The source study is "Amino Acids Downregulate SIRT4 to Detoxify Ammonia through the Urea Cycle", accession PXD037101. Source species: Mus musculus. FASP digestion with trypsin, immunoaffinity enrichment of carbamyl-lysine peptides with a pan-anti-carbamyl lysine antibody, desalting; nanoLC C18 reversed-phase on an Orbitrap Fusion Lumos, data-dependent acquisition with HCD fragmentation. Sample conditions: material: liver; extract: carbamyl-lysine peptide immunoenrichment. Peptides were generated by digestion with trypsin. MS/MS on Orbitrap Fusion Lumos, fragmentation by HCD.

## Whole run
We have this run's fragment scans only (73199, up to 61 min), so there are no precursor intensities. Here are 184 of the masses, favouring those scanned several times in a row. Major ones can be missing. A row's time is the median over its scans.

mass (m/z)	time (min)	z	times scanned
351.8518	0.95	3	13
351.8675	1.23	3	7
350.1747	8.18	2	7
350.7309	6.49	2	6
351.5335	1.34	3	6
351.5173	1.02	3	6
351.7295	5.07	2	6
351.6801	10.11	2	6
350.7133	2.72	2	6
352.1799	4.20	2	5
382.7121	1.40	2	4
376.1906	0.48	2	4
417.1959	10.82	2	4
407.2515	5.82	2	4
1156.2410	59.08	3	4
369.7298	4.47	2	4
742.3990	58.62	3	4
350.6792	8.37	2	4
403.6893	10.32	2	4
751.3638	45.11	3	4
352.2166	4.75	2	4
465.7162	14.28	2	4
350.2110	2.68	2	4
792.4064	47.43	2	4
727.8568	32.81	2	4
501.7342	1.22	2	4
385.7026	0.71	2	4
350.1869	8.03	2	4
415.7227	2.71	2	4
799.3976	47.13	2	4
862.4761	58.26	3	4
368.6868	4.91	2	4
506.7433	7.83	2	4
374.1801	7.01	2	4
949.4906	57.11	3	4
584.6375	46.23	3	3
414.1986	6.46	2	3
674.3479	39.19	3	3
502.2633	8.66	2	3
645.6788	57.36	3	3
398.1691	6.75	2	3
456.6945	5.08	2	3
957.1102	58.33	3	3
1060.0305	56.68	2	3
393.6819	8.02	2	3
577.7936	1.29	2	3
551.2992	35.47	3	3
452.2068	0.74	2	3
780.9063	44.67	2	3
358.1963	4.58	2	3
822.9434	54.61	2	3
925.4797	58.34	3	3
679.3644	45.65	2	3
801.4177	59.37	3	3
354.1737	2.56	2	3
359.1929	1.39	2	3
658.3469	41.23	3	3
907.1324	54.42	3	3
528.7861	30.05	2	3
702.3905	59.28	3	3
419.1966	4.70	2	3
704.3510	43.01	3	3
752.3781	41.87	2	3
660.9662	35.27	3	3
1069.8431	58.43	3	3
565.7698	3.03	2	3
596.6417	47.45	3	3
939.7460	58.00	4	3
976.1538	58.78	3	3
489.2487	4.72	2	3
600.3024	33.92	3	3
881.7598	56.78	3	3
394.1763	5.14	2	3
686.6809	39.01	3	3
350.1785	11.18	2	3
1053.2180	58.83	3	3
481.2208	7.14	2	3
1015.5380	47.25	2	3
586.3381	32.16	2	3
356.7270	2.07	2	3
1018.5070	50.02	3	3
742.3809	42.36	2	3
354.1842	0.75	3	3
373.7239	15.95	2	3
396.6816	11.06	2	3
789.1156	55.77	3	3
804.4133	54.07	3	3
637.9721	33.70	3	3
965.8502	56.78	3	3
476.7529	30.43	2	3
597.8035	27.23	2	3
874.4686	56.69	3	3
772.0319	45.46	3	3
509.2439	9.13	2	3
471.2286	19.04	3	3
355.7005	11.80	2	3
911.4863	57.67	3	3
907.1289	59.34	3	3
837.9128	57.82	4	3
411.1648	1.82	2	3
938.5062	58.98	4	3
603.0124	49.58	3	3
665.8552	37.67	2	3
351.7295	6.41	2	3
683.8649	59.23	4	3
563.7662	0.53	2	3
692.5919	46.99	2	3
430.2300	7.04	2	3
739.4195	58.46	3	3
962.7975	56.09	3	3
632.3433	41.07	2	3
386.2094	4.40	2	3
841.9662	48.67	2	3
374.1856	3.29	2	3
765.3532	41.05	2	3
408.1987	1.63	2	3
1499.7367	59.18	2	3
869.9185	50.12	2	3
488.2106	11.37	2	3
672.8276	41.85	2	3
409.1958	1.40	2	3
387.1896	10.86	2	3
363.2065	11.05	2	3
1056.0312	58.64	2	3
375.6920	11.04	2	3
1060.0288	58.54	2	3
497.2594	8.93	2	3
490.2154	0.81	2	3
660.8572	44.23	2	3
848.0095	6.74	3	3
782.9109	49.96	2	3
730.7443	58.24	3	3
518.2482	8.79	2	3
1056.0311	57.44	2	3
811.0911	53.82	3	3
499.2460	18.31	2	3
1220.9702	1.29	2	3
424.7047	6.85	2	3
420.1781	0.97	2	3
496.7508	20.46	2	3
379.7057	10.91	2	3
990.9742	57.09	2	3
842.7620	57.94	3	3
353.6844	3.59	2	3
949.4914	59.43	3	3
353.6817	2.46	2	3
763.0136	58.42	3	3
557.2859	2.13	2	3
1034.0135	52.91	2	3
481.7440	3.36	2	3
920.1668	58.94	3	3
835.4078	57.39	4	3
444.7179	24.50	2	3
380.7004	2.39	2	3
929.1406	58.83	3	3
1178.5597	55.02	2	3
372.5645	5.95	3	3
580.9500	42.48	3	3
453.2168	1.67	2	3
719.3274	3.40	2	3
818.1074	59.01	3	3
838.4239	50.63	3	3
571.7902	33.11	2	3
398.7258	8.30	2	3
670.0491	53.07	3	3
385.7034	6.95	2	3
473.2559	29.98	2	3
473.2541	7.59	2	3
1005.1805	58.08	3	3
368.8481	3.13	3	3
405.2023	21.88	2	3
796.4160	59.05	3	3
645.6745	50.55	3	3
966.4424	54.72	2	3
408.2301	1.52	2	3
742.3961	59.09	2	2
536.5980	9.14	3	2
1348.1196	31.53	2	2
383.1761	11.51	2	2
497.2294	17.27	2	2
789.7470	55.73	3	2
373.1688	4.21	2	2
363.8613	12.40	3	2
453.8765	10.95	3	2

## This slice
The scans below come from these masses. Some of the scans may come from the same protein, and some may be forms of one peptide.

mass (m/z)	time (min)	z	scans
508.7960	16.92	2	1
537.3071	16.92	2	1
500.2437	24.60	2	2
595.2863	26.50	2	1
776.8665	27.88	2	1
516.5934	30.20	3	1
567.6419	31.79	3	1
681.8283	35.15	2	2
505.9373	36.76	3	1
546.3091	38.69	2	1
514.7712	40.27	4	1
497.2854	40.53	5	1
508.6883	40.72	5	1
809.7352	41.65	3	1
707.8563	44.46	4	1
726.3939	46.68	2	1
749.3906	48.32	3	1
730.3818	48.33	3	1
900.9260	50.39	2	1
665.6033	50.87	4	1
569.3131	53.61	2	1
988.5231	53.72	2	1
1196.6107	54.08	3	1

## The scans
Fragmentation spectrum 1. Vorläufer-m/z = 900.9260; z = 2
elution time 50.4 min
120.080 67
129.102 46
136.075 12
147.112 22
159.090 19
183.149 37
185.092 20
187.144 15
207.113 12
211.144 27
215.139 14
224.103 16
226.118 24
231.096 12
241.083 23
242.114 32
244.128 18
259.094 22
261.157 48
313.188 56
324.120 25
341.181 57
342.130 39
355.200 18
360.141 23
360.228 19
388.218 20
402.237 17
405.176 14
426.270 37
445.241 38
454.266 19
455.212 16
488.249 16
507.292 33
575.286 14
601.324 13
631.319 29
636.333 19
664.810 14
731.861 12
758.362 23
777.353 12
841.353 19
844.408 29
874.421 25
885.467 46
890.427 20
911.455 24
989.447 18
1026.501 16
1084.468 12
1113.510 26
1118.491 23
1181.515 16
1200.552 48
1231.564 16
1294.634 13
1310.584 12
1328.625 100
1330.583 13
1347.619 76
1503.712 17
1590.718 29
Peak identities: y12 at 1328.63, y1-H2O at 129.10, b3-H2O at 342.13, y5 at 445.24, internal-PGS at 242.11, y6 at 631.32, y8 at 874.42, b3 at 360.14, y10 at 1118.49, b2-H2O at 241.08, y1 at 147.11, b2 at 259.09, y4 at 388.22, Imm-W at 159.09, y9 at 989.45, y11 at 1231.56, internal-PGS-H2O at 224.10, b4-H2O at 455.21, y12++ at 664.81, a2 at 231.10
Potential peptides:
1. EETLPLEDGWWGPGSK	99%
Protein: Epoxide hydrolase 1 (Ephx1, Q9D379)

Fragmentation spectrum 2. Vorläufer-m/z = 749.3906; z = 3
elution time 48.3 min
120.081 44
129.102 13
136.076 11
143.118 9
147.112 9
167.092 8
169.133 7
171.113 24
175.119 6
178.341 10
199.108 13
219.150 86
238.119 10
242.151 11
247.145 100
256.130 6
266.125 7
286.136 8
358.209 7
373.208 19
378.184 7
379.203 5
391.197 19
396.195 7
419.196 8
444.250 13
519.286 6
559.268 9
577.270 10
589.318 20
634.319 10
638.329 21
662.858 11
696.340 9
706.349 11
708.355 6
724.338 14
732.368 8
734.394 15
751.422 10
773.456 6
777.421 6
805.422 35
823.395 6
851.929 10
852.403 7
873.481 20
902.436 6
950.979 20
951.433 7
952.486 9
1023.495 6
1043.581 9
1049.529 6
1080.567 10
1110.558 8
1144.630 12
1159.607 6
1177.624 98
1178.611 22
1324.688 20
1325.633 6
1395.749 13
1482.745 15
Peak identities: b2 at 247.15, y10 at 1177.62, a2 at 219.15, Imm-F at 120.08, internal-PT-CO at 171.11, y5 at 638.33, y17++ at 950.98, y11 at 1324.69, y10++ at 589.32, y3 at 373.21, y13 at 1482.75, y6-NH3 at 734.39, y1-H2O at 129.10, internal-PT at 199.11, y12 at 1395.75, y4 at 444.25, Imm-Y at 136.08, y11++ at 662.86, y9 at 1080.57, y15++ at 851.93, internal-PTG-H2O at 238.12, y17+++ at 634.32, y6 at 751.42, y1 at 147.11, internal-PTGY at 419.20, internal-H(cam)A at 266.13, internal-PTG at 256.13, y16++ at 902.44, y10-H2O at 1159.61
Potential peptides:
1. VFVPTGYSAFPSEILH(cam)APEK	90%
Protein: Epoxide hydrolase 1 (Ephx1, Q9D379)

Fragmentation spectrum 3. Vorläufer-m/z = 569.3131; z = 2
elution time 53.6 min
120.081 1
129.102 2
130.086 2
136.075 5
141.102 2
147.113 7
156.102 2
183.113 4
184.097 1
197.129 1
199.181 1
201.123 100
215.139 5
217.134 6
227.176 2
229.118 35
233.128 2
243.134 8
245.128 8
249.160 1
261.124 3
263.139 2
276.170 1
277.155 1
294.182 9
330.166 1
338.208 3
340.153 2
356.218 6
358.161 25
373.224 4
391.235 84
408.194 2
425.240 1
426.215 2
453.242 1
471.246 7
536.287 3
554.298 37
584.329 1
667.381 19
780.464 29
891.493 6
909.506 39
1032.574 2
Peak identities: a2 at 201.12, y3 at 391.24, y7 at 909.51, y4 at 554.30, b2 at 229.12, y6 at 780.46, b3 at 358.16, y5 at 667.38, y2 at 294.18, internal-PF at 245.13, internal-LE at 243.13, b4 at 471.25, y1 at 147.11, y7-H2O at 891.49, internal-PF-CO at 217.13, internal-LEL at 356.22, Imm-Y at 136.08, internal-LE-CO at 215.14, y3-H2O at 373.22, y4-H2O at 536.29, internal-LEL-H2O at 338.21, internal-YP at 261.12, internal-YPF at 408.19, y1-H2O at 129.10, internal-YP-CO at 233.13, b3-H2O at 340.15, internal-LL at 227.18, y1-NH3 at 130.09, a3 at 330.17, y2-NH3 at 277.16, y2-H2O at 276.17, b5 at 584.33, internal-LL-CO at 199.18, Imm-F at 120.08
Potential peptides:
1. DLELLYPFK	99%
Protein: Epoxide hydrolase 1 (Ephx1, Q9D379)

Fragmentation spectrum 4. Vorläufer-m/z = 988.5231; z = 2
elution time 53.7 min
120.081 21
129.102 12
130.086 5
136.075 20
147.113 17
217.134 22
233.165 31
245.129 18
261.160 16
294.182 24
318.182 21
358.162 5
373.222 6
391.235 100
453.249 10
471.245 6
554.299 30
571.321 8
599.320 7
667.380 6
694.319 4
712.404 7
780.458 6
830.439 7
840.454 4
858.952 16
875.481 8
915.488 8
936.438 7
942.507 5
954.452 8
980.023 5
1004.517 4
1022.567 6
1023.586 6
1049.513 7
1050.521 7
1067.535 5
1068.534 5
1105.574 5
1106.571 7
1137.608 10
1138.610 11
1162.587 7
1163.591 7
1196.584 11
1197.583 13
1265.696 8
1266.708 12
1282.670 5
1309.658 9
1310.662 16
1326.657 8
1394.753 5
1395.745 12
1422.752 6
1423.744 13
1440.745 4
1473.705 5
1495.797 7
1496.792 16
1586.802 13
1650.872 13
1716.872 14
Against scan 3, the neutral mass is about 838.42 Da heavier. Shared peaks include scan 3's y1, y2, y3, y4, y5 and y6. Moved by the same mass: scan 3's b2 to 1067.54 (b9 here), b3 to 1196.58 (b10 here), b4 to 1309.66 (b11 here), b5 to 1422.75 (b12 here).
Peak identities: y3 at 391.24, a2 at 233.17, y4 at 554.30, y2 at 294.18, internal-PF-CO at 217.13, b3 at 318.18, Imm-F at 120.08, Imm-Y at 136.08, internal-PF at 245.13, y1 at 147.11, b2 at 261.16, b10 isotope at 1197.58, y1-H2O at 129.10, y10 isotope at 1266.71, b10 at 1196.58, y9 isotope at 1138.61, y9 at 1137.61, b11 at 1309.66, b8 at 954.45, y10 at 1265.70, b15++ at 915.49, b9-NH3 at 1050.52, y12 at 1495.80, b9-H2O at 1049.51, b8-H2O at 936.44, b12 at 1422.75, y5 at 667.38, internal-DLEL at 471.25, y6 at 780.46, y3-H2O at 373.22, y11 at 1394.75, y1-NH3 at 130.09, b9 isotope at 1068.53, b9 at 1067.54, internal-DLE at 358.16, prec-NH3++ at 980.02
Potential peptides:
1. FLGYTEKDLELLYPFK	99%
Protein: Epoxide hydrolase 1 (Ephx1, Q9D379)

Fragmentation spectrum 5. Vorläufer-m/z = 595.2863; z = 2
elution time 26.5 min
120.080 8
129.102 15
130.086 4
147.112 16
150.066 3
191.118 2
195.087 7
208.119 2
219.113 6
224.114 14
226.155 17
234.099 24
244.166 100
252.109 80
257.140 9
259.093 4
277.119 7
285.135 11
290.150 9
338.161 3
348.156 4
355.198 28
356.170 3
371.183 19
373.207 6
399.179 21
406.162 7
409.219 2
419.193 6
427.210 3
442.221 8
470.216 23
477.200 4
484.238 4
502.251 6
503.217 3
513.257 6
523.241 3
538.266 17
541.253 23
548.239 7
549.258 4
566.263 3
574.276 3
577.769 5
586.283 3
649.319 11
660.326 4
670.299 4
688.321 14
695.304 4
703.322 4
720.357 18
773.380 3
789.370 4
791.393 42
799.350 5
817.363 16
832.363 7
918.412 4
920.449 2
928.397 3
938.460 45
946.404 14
Peak identities: y2 at 244.17, b3 at 252.11, y8 at 938.46, y7 at 791.39, y3-H2O at 355.20, b3-H2O at 234.10, b6 at 541.25, b5 at 470.22, b4 at 399.18, a4 at 371.18, y6 at 720.36, y9++ at 538.27, y2-H2O at 226.16, b8 at 817.36, y1 at 147.11, y1-H2O at 129.10, b9 at 946.40, a3 at 224.11, b7 at 688.32, y5 at 649.32, internal-HF at 285.14, internal-HF-CO at 257.14, internal-FAA at 290.15, a5 at 442.22, Imm-F at 120.08, internal-FE at 277.12, internal-FEE at 406.16, internal-GH at 195.09, y4 at 502.25, internal-AAFE at 419.19, a6 at 513.26, internal-FA at 219.11, y3 at 373.21, b8-H2O at 799.35, a7 at 660.33, internal-AFEE at 477.20, y1-NH3 at 130.09, y4-H2O at 484.24, a9 at 918.41, internal-AFE at 348.16, internal-EE at 259.09, y6-NH3 at 703.32, a8 at 789.37, internal-HFA at 356.17, b9-H2O at 928.40, internal-HFAA at 427.21, y7-H2O at 773.38, prec-H2O++ at 586.28, b6-H2O at 523.24, internal-FEEP at 503.22, internal-FA-CO at 191.12, y8-H2O at 920.45
Potential peptides:
1. GGHFAAFEEPK	99%
Protein: Epoxide hydrolase 1 (Ephx1, Q9D379)

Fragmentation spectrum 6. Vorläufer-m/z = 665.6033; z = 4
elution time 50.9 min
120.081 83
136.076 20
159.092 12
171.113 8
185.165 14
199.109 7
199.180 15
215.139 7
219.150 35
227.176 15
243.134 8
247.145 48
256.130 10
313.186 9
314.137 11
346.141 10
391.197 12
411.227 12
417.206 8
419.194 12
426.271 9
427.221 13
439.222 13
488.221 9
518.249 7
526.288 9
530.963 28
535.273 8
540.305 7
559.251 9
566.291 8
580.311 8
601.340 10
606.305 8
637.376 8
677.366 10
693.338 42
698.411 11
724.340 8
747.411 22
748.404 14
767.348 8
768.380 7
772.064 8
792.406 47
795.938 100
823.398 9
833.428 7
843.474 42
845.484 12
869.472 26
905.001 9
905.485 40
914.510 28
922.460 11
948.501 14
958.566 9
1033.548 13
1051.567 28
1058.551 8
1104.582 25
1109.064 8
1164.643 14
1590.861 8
Compared with scan 2, the neutral mass is about 413.23 Da heavier. The peaks in common include that scan's b2. Shifted by that mass, divided by the ion's charge: scan 2's y5 to 1051.57 (y8 here), y6 to 1164.64 (y9 here), y10 to 1590.86 (y13 here), y10++ to 795.94 (y13++ here), y11++ to 869.47 (y14++ here).
Peak identities: y13++ at 795.94, Imm-F at 120.08, b2 at 247.15, y6 at 843.47, a2 at 219.15, y8 at 1051.57, y7 at 914.51, y13+++ at 530.96, y14++ at 869.47, y12++ at 747.41, Imm-Y at 136.08, internal-IL at 227.18, internal-IL-CO at 199.18, y9 at 1164.64, y16++ at 948.50, y8-H2O at 1033.55, internal-PSEI at 427.22, Imm-W at 159.09, internal-PTGY at 419.19, b9 at 922.46, internal-PSE at 314.14, b6 at 601.34, internal-PTG at 256.13, internal-PSEILH at 677.37, y15++ at 905.00, y8++ at 526.29, y13 at 1590.86, y20+++ at 772.06, y19++ at 1109.06, y18++ at 1058.55, internal-EI at 243.13, internal-PT-CO at 171.11, internal-PT at 199.11, internal-PSEIL at 540.31, b8-H2O at 833.43, internal-EI-CO at 215.14
Potential peptides:
1. VFVPTGYSAFPSEILHAPEK(cam)WVK	50%
2. VFVPTGYSAFPSEILHAPEKWVK(cam)	20%
3. something unlisted	30%
Same sequence; the site is what is uncertain.
Protein: Epoxide hydrolase 1 (Ephx1, Q9D379), if the peptide is right

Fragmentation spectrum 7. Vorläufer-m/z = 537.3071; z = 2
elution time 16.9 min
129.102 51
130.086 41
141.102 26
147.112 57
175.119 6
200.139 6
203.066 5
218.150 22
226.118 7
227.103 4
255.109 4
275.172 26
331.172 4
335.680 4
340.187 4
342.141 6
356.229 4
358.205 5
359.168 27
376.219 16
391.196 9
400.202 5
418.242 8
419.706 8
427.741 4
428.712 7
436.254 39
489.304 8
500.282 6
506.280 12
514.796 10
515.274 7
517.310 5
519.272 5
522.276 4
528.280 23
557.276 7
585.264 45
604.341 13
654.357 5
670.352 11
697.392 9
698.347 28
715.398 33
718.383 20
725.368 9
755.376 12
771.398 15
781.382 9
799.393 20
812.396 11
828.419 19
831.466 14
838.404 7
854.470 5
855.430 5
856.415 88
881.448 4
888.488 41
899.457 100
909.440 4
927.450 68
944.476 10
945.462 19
Peak identities: y9 at 888.49, y7 at 718.38, y8 at 831.47, y6 at 604.34, y4 at 418.24, b2-NH3 at 226.12, y1 at 175.12, y5-NH3 at 500.28, y5 at 517.31, b3 at 356.23
Potential peptides:
1. K(cam)GLNSVATAR	40%
2. something unlisted	60%
Protein: Epoxide hydrolase 1 (Ephx1, Q9D379), if the peptide is right

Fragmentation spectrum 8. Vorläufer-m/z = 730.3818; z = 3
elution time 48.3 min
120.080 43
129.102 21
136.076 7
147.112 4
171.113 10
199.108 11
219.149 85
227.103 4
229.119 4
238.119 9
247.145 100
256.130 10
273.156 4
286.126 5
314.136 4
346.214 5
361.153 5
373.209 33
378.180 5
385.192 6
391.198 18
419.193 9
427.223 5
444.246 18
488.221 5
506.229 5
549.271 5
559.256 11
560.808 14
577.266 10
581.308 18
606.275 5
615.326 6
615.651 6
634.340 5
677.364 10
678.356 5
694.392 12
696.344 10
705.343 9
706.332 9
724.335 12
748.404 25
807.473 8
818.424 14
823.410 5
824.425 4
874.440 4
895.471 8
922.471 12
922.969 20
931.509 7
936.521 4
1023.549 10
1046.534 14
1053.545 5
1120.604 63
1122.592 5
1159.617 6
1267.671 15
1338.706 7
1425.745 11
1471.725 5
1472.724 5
Relative to scan 2, this peptide measures about 57.03 Da lighter. Recurring here: scan 2's b2, y1, y3 and y4. Moved by the same mass, divided by the ion's charge: scan 2's y5 to 581.31, y6 to 694.39, y9 to 1023.55, y10 to 1120.60, y10++ to 560.81.
Peak identities: b2 at 247.15, a2 at 219.15, y10 at 1120.60, Imm-F at 120.08, y3 at 373.21, y1-H2O at 129.10, y5 at 581.31, y4 at 444.25, y11 at 1267.67, y10++ at 560.81, b9 at 922.47, y6 at 694.39, internal-PT at 199.11, y13 at 1425.75, y9 at 1023.55, y6-NH3 at 677.36, internal-PTG at 256.13, internal-PTGYSA at 577.27, internal-PT-CO at 171.11, internal-PTGY at 419.19, internal-PTG-H2O at 238.12, y7 at 807.47, y12 at 1338.71, Imm-Y at 136.08, internal-PTGYS at 506.23, y11++ at 634.34, y15++ at 823.41, y4-NH3 at 427.22, b3 at 346.21, internal-PSE at 314.14, y1 at 147.11, y8 at 936.52, internal-PE at 227.10
Potential peptides:
1. VFVPTGYSAFPSEILHAPEK	99%
Protein: Epoxide hydrolase 1 (Ephx1, Q9D379)

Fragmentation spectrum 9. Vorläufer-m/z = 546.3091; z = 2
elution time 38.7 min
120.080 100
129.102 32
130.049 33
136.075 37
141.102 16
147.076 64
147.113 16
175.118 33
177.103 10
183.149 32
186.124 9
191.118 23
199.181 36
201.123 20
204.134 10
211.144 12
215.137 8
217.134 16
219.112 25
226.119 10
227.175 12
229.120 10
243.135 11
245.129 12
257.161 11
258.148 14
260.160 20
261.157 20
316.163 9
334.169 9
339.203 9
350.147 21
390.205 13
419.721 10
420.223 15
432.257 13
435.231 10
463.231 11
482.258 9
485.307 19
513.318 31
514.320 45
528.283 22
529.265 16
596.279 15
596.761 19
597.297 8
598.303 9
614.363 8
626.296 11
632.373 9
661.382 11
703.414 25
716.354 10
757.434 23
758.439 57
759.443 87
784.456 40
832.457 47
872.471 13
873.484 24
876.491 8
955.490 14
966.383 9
Peak identities: Imm-F at 120.08, y1 at 147.08, b7 at 832.46, y1-NH3 at 130.05, b6 at 703.41, y2 at 260.16, b3 at 432.26, y2-NH3 at 243.14, b2-NH3 at 316.16, b5 at 632.37, b5-H2O at 614.36
Potential peptides:
1. K(cam)FVSLAELQ	60%
2. (cam)-KFVSLAELQ	5%
3. something unlisted	35%
Same sequence; the site is what is uncertain.
Protein: Epoxide hydrolase 1 (Ephx1, Q9D379), if the peptide is right

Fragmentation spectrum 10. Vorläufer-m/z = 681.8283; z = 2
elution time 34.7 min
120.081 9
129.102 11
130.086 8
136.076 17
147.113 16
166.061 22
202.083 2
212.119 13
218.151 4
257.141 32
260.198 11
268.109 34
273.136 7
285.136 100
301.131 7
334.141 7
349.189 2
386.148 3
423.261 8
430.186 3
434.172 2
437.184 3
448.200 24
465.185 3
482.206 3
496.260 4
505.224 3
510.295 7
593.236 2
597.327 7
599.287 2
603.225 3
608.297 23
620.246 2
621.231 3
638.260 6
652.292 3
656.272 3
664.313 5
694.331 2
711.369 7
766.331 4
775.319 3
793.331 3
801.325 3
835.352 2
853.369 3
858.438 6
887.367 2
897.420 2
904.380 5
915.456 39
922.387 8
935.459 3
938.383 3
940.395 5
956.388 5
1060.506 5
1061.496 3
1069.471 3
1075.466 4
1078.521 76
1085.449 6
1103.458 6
Peak identities: b2 at 285.14, y9 at 1078.52, y8 at 915.46, a2 at 257.14, b3 at 448.20, y10++ at 608.30, Imm-Y at 136.08, y1 at 147.11, y2 at 260.20, y1-H2O at 129.10, Imm-F at 120.08, y1-NH3 at 130.09, y3 at 423.26, b8-H2O at 922.39, y4 at 510.30, internal-HY at 301.13, y6 at 711.37, internal-HY-CO at 273.14, y5 at 597.33, y7 at 858.44, b9 at 1103.46, b9-H2O at 1085.45, b8 at 940.40, y9-H2O at 1060.51, b6 at 766.33, a9 at 1075.47, b3-H2O at 430.19, b5 at 652.29, y9-NH3 at 1061.50, internal-YGFN at 482.21, b4 at 505.22, b7 at 853.37, b7-H2O at 835.35, internal-NS at 202.08, y10-H2O++ at 599.29
Potential peptides:
1. FHYGFNSSYLK	99%
Protein: Epoxide hydrolase 1 (Ephx1, Q9D379)

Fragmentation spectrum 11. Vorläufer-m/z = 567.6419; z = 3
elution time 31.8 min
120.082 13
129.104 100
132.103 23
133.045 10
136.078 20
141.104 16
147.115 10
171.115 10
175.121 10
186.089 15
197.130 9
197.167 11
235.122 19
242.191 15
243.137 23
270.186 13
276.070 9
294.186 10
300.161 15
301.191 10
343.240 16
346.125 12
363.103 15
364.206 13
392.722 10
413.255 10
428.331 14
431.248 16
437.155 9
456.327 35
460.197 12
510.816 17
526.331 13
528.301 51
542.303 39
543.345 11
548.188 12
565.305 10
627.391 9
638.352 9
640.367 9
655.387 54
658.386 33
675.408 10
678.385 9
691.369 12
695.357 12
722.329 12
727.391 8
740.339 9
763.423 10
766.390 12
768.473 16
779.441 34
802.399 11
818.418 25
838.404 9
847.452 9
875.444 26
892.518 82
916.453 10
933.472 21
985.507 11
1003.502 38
Peak identities: y1-H2O at 129.10, b5 at 655.39, y4 at 528.30, b4 at 542.30, y7 at 933.47, Imm-Y at 136.08, y3 at 431.25, b6 at 768.47, Imm-F at 120.08, y5 at 691.37, y6-NH3 at 802.40, y2 at 294.19, b3 at 413.26, y7-NH3 at 916.45, y1 at 147.12, a5 at 627.39
Potential peptides:
1. K(cam)QVEILNQYPHFK	65%
2. something unlisted	35%
Protein: Epoxide hydrolase 1 (Ephx1, Q9D379), if the peptide is right

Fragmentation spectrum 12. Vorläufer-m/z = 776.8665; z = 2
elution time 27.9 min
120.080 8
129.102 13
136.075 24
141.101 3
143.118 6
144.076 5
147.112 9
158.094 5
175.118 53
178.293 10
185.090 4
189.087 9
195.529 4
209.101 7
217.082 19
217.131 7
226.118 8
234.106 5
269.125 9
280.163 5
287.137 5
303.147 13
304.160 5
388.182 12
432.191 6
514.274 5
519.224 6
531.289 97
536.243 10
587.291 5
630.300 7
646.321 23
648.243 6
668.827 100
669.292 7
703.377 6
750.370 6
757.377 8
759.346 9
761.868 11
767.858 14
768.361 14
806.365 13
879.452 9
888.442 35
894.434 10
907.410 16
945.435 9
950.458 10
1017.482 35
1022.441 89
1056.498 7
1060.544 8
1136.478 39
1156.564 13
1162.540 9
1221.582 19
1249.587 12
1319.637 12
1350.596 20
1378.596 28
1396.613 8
Peak identities: y11++ at 668.83, y5 at 531.29, b8 at 1022.44, y1 at 175.12, b10 at 1136.48, y9 at 1017.48, y8 at 888.44, b12 at 1378.60, Imm-Y at 136.08, y6 at 646.32, b2 at 217.08, b7 at 907.41, prec-NH3++ at 768.36, prec-H2O++ at 767.86, y10-NH3 at 1156.56, y7++ at 388.18, y11-NH3 at 1319.64, b11 at 1249.59, b4 at 536.24, a2 at 189.09, b4-NH3 at 519.22, y2-NH3 at 287.14, y10++ at 587.29, y2 at 304.16, y1-NH3 at 158.09
Potential peptides:
1. SEYRELEDGGLER	99%
Protein: Epoxide hydrolase 1 (Ephx1, Q9D379)

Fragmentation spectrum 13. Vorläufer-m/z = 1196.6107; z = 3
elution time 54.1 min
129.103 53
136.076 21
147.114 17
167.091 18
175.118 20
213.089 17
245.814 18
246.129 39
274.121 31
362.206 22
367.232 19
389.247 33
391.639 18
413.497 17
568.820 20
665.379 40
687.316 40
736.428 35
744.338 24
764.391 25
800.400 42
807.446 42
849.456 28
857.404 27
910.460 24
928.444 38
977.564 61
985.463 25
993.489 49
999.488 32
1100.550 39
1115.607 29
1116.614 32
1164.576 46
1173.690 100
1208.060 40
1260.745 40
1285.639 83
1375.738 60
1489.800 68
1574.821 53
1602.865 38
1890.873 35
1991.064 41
Peak identities: y11 at 1173.69, b11 at 1285.64, y14 at 1489.80, y9 at 977.56, y13 at 1375.74, y1-H2O at 129.10, b18++ at 993.49, y7 at 807.45, b7 at 800.40, b6 at 687.32, b22++ at 1208.06, y5 at 665.38, y12 at 1260.75, b10 at 1100.55, y15 at 1602.87, b8 at 928.44, y6 at 736.43, y3 at 389.25, b9 at 999.49, b8-H2O at 910.46, Imm-Y at 136.08, internal-PVGL at 367.23, internal-PD at 213.09, y1 at 147.11
Potential peptides:
1. ESGYLHIQATK(cam)PDTVGC(cam)ALNDSPVGLAAYILEK	70%
2. something unlisted	30%
Protein: Epoxide hydrolase 1 (Ephx1, Q9D379), if the peptide is right

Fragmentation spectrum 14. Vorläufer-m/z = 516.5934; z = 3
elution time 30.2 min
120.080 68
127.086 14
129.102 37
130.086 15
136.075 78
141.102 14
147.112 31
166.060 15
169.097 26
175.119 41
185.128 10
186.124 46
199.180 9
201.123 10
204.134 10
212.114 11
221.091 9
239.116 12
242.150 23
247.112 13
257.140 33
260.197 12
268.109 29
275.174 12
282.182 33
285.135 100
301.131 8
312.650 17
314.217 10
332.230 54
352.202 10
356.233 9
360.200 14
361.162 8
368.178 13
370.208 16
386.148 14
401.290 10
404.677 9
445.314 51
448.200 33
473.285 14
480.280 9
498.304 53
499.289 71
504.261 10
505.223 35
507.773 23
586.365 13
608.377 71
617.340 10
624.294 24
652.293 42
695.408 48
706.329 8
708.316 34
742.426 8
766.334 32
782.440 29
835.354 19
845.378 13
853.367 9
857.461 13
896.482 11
Against scan 10, this peptide measures about 185.12 Da heavier. Recurring here: scan 10's b2, b3, b4, b5, b6, b7 and y1. Moved by the same mass: that scan's y2 to 445.31 (y3 here), y3 to 608.38 (y4 here), y4 to 695.41 (y5 here), y5 to 782.44 (y6 here), y6 to 896.48 (y7 here).
Peak identities: b2 at 285.14, Imm-Y at 136.08, y4 at 608.38, Imm-F at 120.08, y2 at 332.23, y3 at 445.31, y5 at 695.41, b5 at 652.29, y1-H2O at 129.10, b4 at 505.22, a2 at 257.14, b3 at 448.20, b6 at 766.33, y1 at 147.11, y6 at 782.44, a5 at 624.29, b7-H2O at 835.35, y1-NH3 at 130.09, y7 at 896.48, y2-H2O at 314.22, b7 at 853.37, internal-YG at 221.09, internal-HY at 301.13
Potential peptides:
1. FHYGFNSSYLK(cam)K	75%
2. something unlisted	25%
Protein: Epoxide hydrolase 1 (Ephx1, Q9D379), if the peptide is right

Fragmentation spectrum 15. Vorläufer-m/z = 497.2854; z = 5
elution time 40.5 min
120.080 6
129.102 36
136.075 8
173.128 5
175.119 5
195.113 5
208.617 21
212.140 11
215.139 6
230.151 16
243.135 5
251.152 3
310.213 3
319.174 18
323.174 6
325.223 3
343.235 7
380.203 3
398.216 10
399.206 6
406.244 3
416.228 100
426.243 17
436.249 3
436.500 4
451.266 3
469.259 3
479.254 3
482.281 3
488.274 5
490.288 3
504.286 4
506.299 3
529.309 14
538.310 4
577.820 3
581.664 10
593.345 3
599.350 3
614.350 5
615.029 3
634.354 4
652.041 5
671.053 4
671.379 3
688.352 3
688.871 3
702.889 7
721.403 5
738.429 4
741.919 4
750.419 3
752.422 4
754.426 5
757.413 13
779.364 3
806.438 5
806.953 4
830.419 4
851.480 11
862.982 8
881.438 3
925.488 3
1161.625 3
Peak identities: y4 at 416.23, y4++ at 208.62, y3 at 319.17, y8++ at 426.24, b2 at 230.15, y5 at 529.31, b7 at 757.41, y8 at 851.48, b2-H2O at 212.14, y4-H2O at 398.22, b12++ at 702.89, b3 at 343.24, y4-NH3 at 399.21, internal-IE-CO at 215.14, Imm-F at 120.08, internal-PPQ at 323.17, y16+++ at 614.35, y1 at 175.12, internal-PP at 195.11, b17+++ at 652.04, internal-IE at 243.14, y7 at 754.43, y13++ at 738.43, y14+++ at 538.31, b9++ at 504.29, y14++ at 806.95, b11++ at 634.35, y18+++ at 671.05, b13++ at 752.42, internal-KPPQ at 451.27, b3-H2O at 325.22, y11-H2O++ at 599.35, b10++ at 577.82, internal-IH at 251.15, y9++ at 490.29
Potential peptides:
1. TKIEGLDIHFIHVKPPQLPSGR	99%
Protein: Epoxide hydrolase 1 (Ephx1, Q9D379)

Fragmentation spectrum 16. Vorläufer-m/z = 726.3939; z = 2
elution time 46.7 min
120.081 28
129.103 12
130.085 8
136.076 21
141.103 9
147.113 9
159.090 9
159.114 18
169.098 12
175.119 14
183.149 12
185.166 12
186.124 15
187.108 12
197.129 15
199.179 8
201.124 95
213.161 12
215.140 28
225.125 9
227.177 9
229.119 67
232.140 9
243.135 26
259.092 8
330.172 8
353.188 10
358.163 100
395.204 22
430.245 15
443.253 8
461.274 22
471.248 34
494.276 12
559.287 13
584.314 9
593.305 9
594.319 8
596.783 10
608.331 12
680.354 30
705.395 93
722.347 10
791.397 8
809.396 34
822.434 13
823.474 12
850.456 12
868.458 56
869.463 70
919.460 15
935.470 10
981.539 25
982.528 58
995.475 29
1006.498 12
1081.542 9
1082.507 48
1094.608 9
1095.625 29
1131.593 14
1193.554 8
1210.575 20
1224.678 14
Compared with scan 3, this peptide measures about 314.16 Da heavier. Shared peaks include scan 3's b2, b3, b4 and y1. Shifted by that mass: that scan's y3 to 705.40 (y5 here), y4 to 868.46 (y6 here), y5 to 981.54 (y7 here).
Peak identities: b3 at 358.16, a2 at 201.12, y5 at 705.40, b2 at 229.12, y6 at 868.46, b4 at 471.25, Imm-F at 120.08, internal-LE-CO at 215.14, internal-LE at 243.14, y7 at 981.54, y3 at 461.27, Imm-Y at 136.08, internal-PFK(cam) at 430.25, internal-PFK(cam)E at 559.29, y6-H2O at 850.46, y1-H2O at 129.10, y1 at 147.11, internal-LL at 227.18, internal-LE-H2O at 225.13, y1-NH3 at 130.09, a3 at 330.17, internal-LL-CO at 199.18, a4 at 443.25
Potential peptides:
1. DLELLYPFK(cam)EK	70%
2. something unlisted	30%
Protein: Epoxide hydrolase 1 (Ephx1, Q9D379), if the peptide is right

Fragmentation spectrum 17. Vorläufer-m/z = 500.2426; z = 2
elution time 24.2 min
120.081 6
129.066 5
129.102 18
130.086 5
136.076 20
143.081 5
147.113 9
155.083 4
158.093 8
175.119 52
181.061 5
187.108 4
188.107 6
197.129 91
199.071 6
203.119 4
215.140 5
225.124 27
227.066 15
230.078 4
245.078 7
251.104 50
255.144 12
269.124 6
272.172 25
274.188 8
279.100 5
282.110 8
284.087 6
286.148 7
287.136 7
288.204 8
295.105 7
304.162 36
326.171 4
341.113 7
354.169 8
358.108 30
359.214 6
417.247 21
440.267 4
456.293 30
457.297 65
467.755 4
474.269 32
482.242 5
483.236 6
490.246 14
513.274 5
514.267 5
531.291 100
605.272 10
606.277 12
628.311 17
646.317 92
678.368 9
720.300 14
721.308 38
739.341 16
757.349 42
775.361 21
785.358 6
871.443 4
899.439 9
Relative to scan 12, this peptide measures about 553.25 Da lighter. Recurring here: scan 12's y1, y2, y5 and y6. Shifted by that mass: scan 12's b7 to 354.17 (b3 here).
Peak identities: y5 at 531.29, y6 at 646.32, y1 at 175.12, y7 at 757.35, y2 at 304.16, y4 at 474.27, b2-H2O at 225.12, y3 at 417.25, y6-H2O at 628.31, y7-H2O at 739.34, internal-E(-h2o)D at 227.07, b3 at 354.17, y1-NH3 at 158.09, y2-NH3 at 287.14, y2-H2O at 286.15, internal-E(-h2o)DGG at 341.11, internal-E(-h2o)DG at 284.09, internal-E(-h2o)D-CO at 199.07, a2 at 215.14, y5-NH3 at 514.27, a3 at 326.17, internal-DGG at 230.08
Potential peptides:
1. ELE(-h2o)DGGLER	60%
2. E(-h2o)LEDGGLER	15%
3. ELED(-h2o)GGLER	10%
Same sequence; the site is what is uncertain.
Protein: Epoxide hydrolase 1 (Ephx1, Q9D379)

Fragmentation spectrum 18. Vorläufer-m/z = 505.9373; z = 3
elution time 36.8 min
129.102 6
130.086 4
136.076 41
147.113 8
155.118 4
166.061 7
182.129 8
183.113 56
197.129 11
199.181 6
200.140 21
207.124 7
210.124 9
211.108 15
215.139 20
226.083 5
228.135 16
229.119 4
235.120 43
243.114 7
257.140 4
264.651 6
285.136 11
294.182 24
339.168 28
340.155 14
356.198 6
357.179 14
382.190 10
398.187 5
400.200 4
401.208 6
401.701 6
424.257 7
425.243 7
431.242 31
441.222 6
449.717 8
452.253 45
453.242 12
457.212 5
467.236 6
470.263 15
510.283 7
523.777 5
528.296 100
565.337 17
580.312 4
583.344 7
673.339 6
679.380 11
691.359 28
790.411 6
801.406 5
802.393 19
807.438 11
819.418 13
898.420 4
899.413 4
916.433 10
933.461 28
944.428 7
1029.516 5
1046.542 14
Peak identities: y4 at 528.30, b4-H2O at 452.25, internal-PH at 235.12, Imm-Y at 136.08, y3 at 431.24, b3-H2O at 339.17, y7 at 933.46, y5 at 691.36, y2 at 294.18, a2 at 200.14, y6-NH3 at 802.39, b5-H2O at 565.34, b2 at 228.14, b4 at 470.26, b2-NH3 at 211.11, b3 at 357.18, b3-NH3 at 340.16, y8 at 1046.54, y6 at 819.42, b6-H2O at 679.38, internal-HF at 285.14, b7-H2O at 807.44, y7-NH3 at 916.43, internal-PHF at 382.19, b2-H2O at 210.12, y1 at 147.11, internal-PH-CO at 207.12, y4-H2O at 510.28, b5 at 583.34, y6-NH3++ at 401.70, y1-H2O at 129.10, y7++ at 467.24, y4++ at 264.65, y8++ at 523.78, y8-NH3 at 1029.52, internal-YPH at 398.19, internal-VE at 229.12, y1-NH3 at 130.09, internal-HF-CO at 257.14
Potential peptides:
1. QVEILNQYPHFK	99%
Protein: Epoxide hydrolase 1 (Ephx1, Q9D379)

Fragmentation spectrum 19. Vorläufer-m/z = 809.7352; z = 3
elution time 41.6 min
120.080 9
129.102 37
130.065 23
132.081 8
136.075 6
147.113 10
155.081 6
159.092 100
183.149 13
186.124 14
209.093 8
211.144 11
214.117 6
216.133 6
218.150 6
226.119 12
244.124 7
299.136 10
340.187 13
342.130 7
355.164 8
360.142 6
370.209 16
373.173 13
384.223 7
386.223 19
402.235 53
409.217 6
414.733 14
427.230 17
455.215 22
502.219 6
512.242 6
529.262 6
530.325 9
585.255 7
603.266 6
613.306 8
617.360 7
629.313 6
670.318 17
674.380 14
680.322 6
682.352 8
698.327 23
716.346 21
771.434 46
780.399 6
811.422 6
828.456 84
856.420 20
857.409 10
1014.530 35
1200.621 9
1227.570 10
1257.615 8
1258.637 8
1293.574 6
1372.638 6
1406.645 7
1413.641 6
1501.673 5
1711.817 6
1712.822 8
Peak identities: Imm-W at 159.09, y9 at 828.46, y4 at 402.24, y8 at 771.43, y1-H2O at 129.10, y10 at 1014.53, b6-H2O at 698.33, internal-PLED at 455.22, b6 at 716.35, y16++ at 856.42, y8++ at 386.22, internal-PGSK at 370.21, y9++ at 414.73, y7 at 674.38, internal-PLE at 340.19, internal-LP-CO at 183.15, b3 at 373.17, b2-H2O at 226.12, internal-LP at 211.14, internal-GPGS at 299.14, b11 at 1227.57, y1 at 147.11, y5 at 530.33, y11 at 1200.62, y12 at 1257.62, b3-H2O at 355.16, y16 isotope at 1712.82, b2 at 244.12, y6 at 617.36, y4-H2O at 384.22, b5-H2O at 585.26, internal-EET-H2O at 342.13, b4 at 502.22, y9-NH3 at 811.42, b12 at 1413.64, y13 at 1372.64, internal-EET at 360.14, a2 at 216.13, y16 at 1711.82, y2 at 218.15, internal-GP at 155.08, b5 at 603.27, y12++ at 629.31
Potential peptides:
1. DKEETLPLEDGWWGPGSKPSAK	99%
Protein: Epoxide hydrolase 1 (Ephx1, Q9D379)

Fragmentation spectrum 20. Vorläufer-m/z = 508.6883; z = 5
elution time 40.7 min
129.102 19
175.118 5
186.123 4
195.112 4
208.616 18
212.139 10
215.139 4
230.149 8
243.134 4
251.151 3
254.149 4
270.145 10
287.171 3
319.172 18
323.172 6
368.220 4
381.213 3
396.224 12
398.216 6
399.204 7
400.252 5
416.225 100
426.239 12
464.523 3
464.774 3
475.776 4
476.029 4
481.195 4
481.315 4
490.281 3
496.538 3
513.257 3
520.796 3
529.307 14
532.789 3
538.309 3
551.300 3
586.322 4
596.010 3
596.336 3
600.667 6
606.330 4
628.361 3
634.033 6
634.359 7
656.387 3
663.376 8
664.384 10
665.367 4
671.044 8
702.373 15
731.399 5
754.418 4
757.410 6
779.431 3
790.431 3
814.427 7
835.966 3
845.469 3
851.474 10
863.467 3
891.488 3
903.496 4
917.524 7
Against scan 15, this peptide measures about 57.01 Da heavier. Shared peaks include scan 15's y3, y4, y4++, y7, y8, y8++, y9++ and y14+++. Moved by the same mass, divided by the ion's charge: that scan's b2 to 287.17, b3 to 400.25, b7 to 814.43, b9++ to 532.79, b10++ to 606.33.
Peak identities: y4 at 416.23, y3 at 319.17, y4++ at 208.62, b4 at 529.31, y8++ at 426.24, y8 at 851.47, b2-NH3 at 270.15, b17+++ at 671.04, b7 at 814.43, y4-NH3 at 399.20, internal-PPQ at 323.17, y4-H2O at 398.22, b12++ at 731.40, y1 at 175.12, b3 at 400.25, internal-IE-CO at 215.14, b5 at 586.32, y7 at 754.42, internal-PP at 195.11, b10++ at 606.33, internal-IE at 243.13, b15+++ at 596.01, b16+++ at 628.36, b14-H2O++ at 835.97, internal-IH at 251.15, b9++ at 532.79, y12-NH3++ at 656.39, y14+++ at 538.31, b2 at 287.17, y9++ at 490.28
Potential peptides:
1. TK(cam)IEGLDIHFIHVKPPQLPSGR	50%
2. (cam)-TKIEGLDIHFIHVKPPQLPSGR	20%
3. something unlisted	30%
Same sequence; the site is what is uncertain.
Protein: Epoxide hydrolase 1 (Ephx1, Q9D379), if the peptide is right

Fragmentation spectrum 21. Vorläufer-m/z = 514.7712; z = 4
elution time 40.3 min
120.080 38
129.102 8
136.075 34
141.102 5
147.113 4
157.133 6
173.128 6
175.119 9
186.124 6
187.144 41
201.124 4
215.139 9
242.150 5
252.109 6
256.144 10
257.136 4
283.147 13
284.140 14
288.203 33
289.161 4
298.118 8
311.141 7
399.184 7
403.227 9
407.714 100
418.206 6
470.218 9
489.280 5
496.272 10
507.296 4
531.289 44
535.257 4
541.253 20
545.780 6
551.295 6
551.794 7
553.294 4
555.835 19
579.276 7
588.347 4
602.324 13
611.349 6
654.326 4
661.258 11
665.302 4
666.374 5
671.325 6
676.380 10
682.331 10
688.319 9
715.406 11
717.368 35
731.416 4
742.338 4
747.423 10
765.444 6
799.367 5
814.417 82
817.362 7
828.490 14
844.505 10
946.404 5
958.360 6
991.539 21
Compared with scan 5, the neutral mass is about 866.50 Da heavier. The peaks in common include that scan's b3, b4, b5, b6, b7, b8 and b9.
Peak identities: y4 at 531.29, Imm-F at 120.08, y2 at 288.20, b6 at 541.25, y9++ at 555.84, y7 at 828.49, y5 at 602.32, y6 at 715.41, b7 at 688.32, y3 at 403.23, b5 at 470.22, y1 at 175.12, b8 at 817.36, b4 at 399.18, y10-H2O++ at 611.35, b12++ at 671.33, b3 at 252.11, b9 at 946.40, y14+++ at 553.29
Potential peptides:
1. GGHFAAFEEPK(cam)LLAQDIR	75%
2. something unlisted	25%
Protein: Epoxide hydrolase 1 (Ephx1, Q9D379), if the peptide is right

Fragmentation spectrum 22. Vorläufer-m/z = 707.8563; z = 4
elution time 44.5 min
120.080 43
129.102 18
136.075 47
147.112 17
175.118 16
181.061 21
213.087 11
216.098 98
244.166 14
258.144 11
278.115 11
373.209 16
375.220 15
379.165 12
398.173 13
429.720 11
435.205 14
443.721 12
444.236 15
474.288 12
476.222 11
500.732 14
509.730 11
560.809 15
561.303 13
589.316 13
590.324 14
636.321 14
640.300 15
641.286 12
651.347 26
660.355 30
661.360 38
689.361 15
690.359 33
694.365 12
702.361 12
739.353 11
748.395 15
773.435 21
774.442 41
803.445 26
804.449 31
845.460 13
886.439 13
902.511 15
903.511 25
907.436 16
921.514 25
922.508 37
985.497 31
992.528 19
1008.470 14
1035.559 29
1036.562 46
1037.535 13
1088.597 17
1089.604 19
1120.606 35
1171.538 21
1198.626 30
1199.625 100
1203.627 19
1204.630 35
Peak identities: Imm-Y at 136.08, Imm-F at 120.08, y12-NH3++ at 661.36, y10 at 1120.61, b8 at 985.50, y1-H2O at 129.10, y1 at 147.11, y3 at 373.21, y10++ at 560.81, b5 at 640.30, b7-NH3++ at 435.21, b7 at 886.44, b7++ at 443.72, b6 at 739.35, y2-H2O at 258.14
Potential peptides:
1. HEGMK(cam)VFVPTGYSAFPSEILHAPEK	30%
2. something unlisted	70%
Protein: Epoxide hydrolase 1 (Ephx1, Q9D379), if the peptide is right

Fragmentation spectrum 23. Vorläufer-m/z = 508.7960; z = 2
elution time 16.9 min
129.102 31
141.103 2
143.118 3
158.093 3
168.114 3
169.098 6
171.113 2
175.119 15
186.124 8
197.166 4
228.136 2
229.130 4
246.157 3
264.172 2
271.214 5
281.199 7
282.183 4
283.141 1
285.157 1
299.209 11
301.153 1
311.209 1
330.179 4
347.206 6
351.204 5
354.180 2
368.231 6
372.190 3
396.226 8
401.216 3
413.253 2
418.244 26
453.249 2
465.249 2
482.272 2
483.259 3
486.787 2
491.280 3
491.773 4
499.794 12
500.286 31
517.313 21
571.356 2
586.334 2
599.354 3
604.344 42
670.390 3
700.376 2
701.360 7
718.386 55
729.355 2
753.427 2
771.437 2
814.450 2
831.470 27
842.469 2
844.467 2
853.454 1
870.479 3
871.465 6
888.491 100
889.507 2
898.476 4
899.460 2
Peak identities: y9 at 888.49, y7 at 718.39, y6 at 604.34, b5 at 500.29, y8 at 831.47, y4 at 418.24, y5 at 517.31, y1 at 175.12, prec-H2O++ at 499.79, b3 at 299.21, b4-NH3 at 396.23, b2 at 186.12, b3-H2O at 281.20, y7-NH3 at 701.36, b2-NH3 at 169.10, y9-NH3 at 871.47, y3 at 347.21, a3 at 271.21, b3-NH3 at 282.18, y2-NH3 at 229.13, y3-NH3 at 330.18, y9-H2O at 870.48, y2 at 246.16, b2-H2O at 168.11, y4-NH3 at 401.22, y1-NH3 at 158.09, internal-GLNS at 372.19, b5-NH3 at 483.26, b7 at 670.39, b6 at 599.35, internal-GL-CO at 143.12, y6-H2O at 586.33, y7-H2O at 700.38, b4 at 413.25, a6 at 571.36, y8-NH3 at 814.45, b5-H2O at 482.27, b9 at 842.47, b8 at 771.44, internal-GL at 171.11, b8-H2O at 753.43, internal-LN at 228.14, internal-NSV-H2O at 283.14, internal-NSV at 301.15, internal-GLN at 285.16
Potential peptides:
1. KGLNSVATAR	99%
Protein: Epoxide hydrolase 1 (Ephx1, Q9D379)

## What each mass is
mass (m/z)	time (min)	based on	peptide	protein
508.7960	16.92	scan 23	KGLNSVATAR	Ephx1
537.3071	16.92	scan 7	K(cam)GLNSVATAR (only a guess)	Ephx1, if the peptide is right
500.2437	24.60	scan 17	ELE(-h2o)DGGLER (site uncertain)	Ephx1
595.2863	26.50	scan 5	GGHFAAFEEPK	Ephx1
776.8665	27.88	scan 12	SEYRELEDGGLER	Ephx1
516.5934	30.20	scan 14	FHYGFNSSYLK(cam)K (uncertain)	Ephx1, if the peptide is right
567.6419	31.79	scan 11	K(cam)QVEILNQYPHFK (uncertain)	Ephx1, if the peptide is right
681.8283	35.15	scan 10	FHYGFNSSYLK	Ephx1
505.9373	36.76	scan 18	QVEILNQYPHFK	Ephx1
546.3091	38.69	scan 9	K(cam)FVSLAELQ (uncertain)	Ephx1, if the peptide is right
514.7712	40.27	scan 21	GGHFAAFEEPK(cam)LLAQDIR (uncertain)	Ephx1, if the peptide is right
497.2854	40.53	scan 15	TKIEGLDIHFIHVKPPQLPSGR	Ephx1
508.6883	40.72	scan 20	TK(cam)IEGLDIHFIHVKPPQLPSGR (uncertain)	Ephx1, if the peptide is right
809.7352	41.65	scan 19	DKEETLPLEDGWWGPGSKPSAK	Ephx1
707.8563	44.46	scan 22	HEGMK(cam)VFVPTGYSAFPSEILHAPEK (only a guess)	Ephx1, if the peptide is right
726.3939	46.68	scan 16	DLELLYPFK(cam)EK (uncertain)	Ephx1, if the peptide is right
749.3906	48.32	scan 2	VFVPTGYSAFPSEILH(cam)APEK	Ephx1
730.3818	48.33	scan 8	VFVPTGYSAFPSEILHAPEK	Ephx1
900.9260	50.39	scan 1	EETLPLEDGWWGPGSK	Ephx1
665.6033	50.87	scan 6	VFVPTGYSAFPSEILHAPEK(cam)WVK (uncertain)	Ephx1, if the peptide is right
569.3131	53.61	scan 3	DLELLYPFK	Ephx1
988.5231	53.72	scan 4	FLGYTEKDLELLYPFK	Ephx1
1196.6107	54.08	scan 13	ESGYLHIQATK(cam)PDTVGC(cam)ALNDSPVGLAAYILEK (uncertain)	Ephx1, if the peptide is right

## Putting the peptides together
- Scans 1, 2, 3, 4, 5, 8, 10, 12, 15, 17, 18, 19 and 23: 12 peptides of Epoxide hydrolase 1 (Ephx1, Q9D379). These scans cover residues 22-43, 81-91, 106-139, 197-206, 271-286, 335-347, 392-411 and 429-439 of its 455 residues. Scans 6, 7, 9, 11, 13, 14, 16, 20, 21 and 22 may belong here too.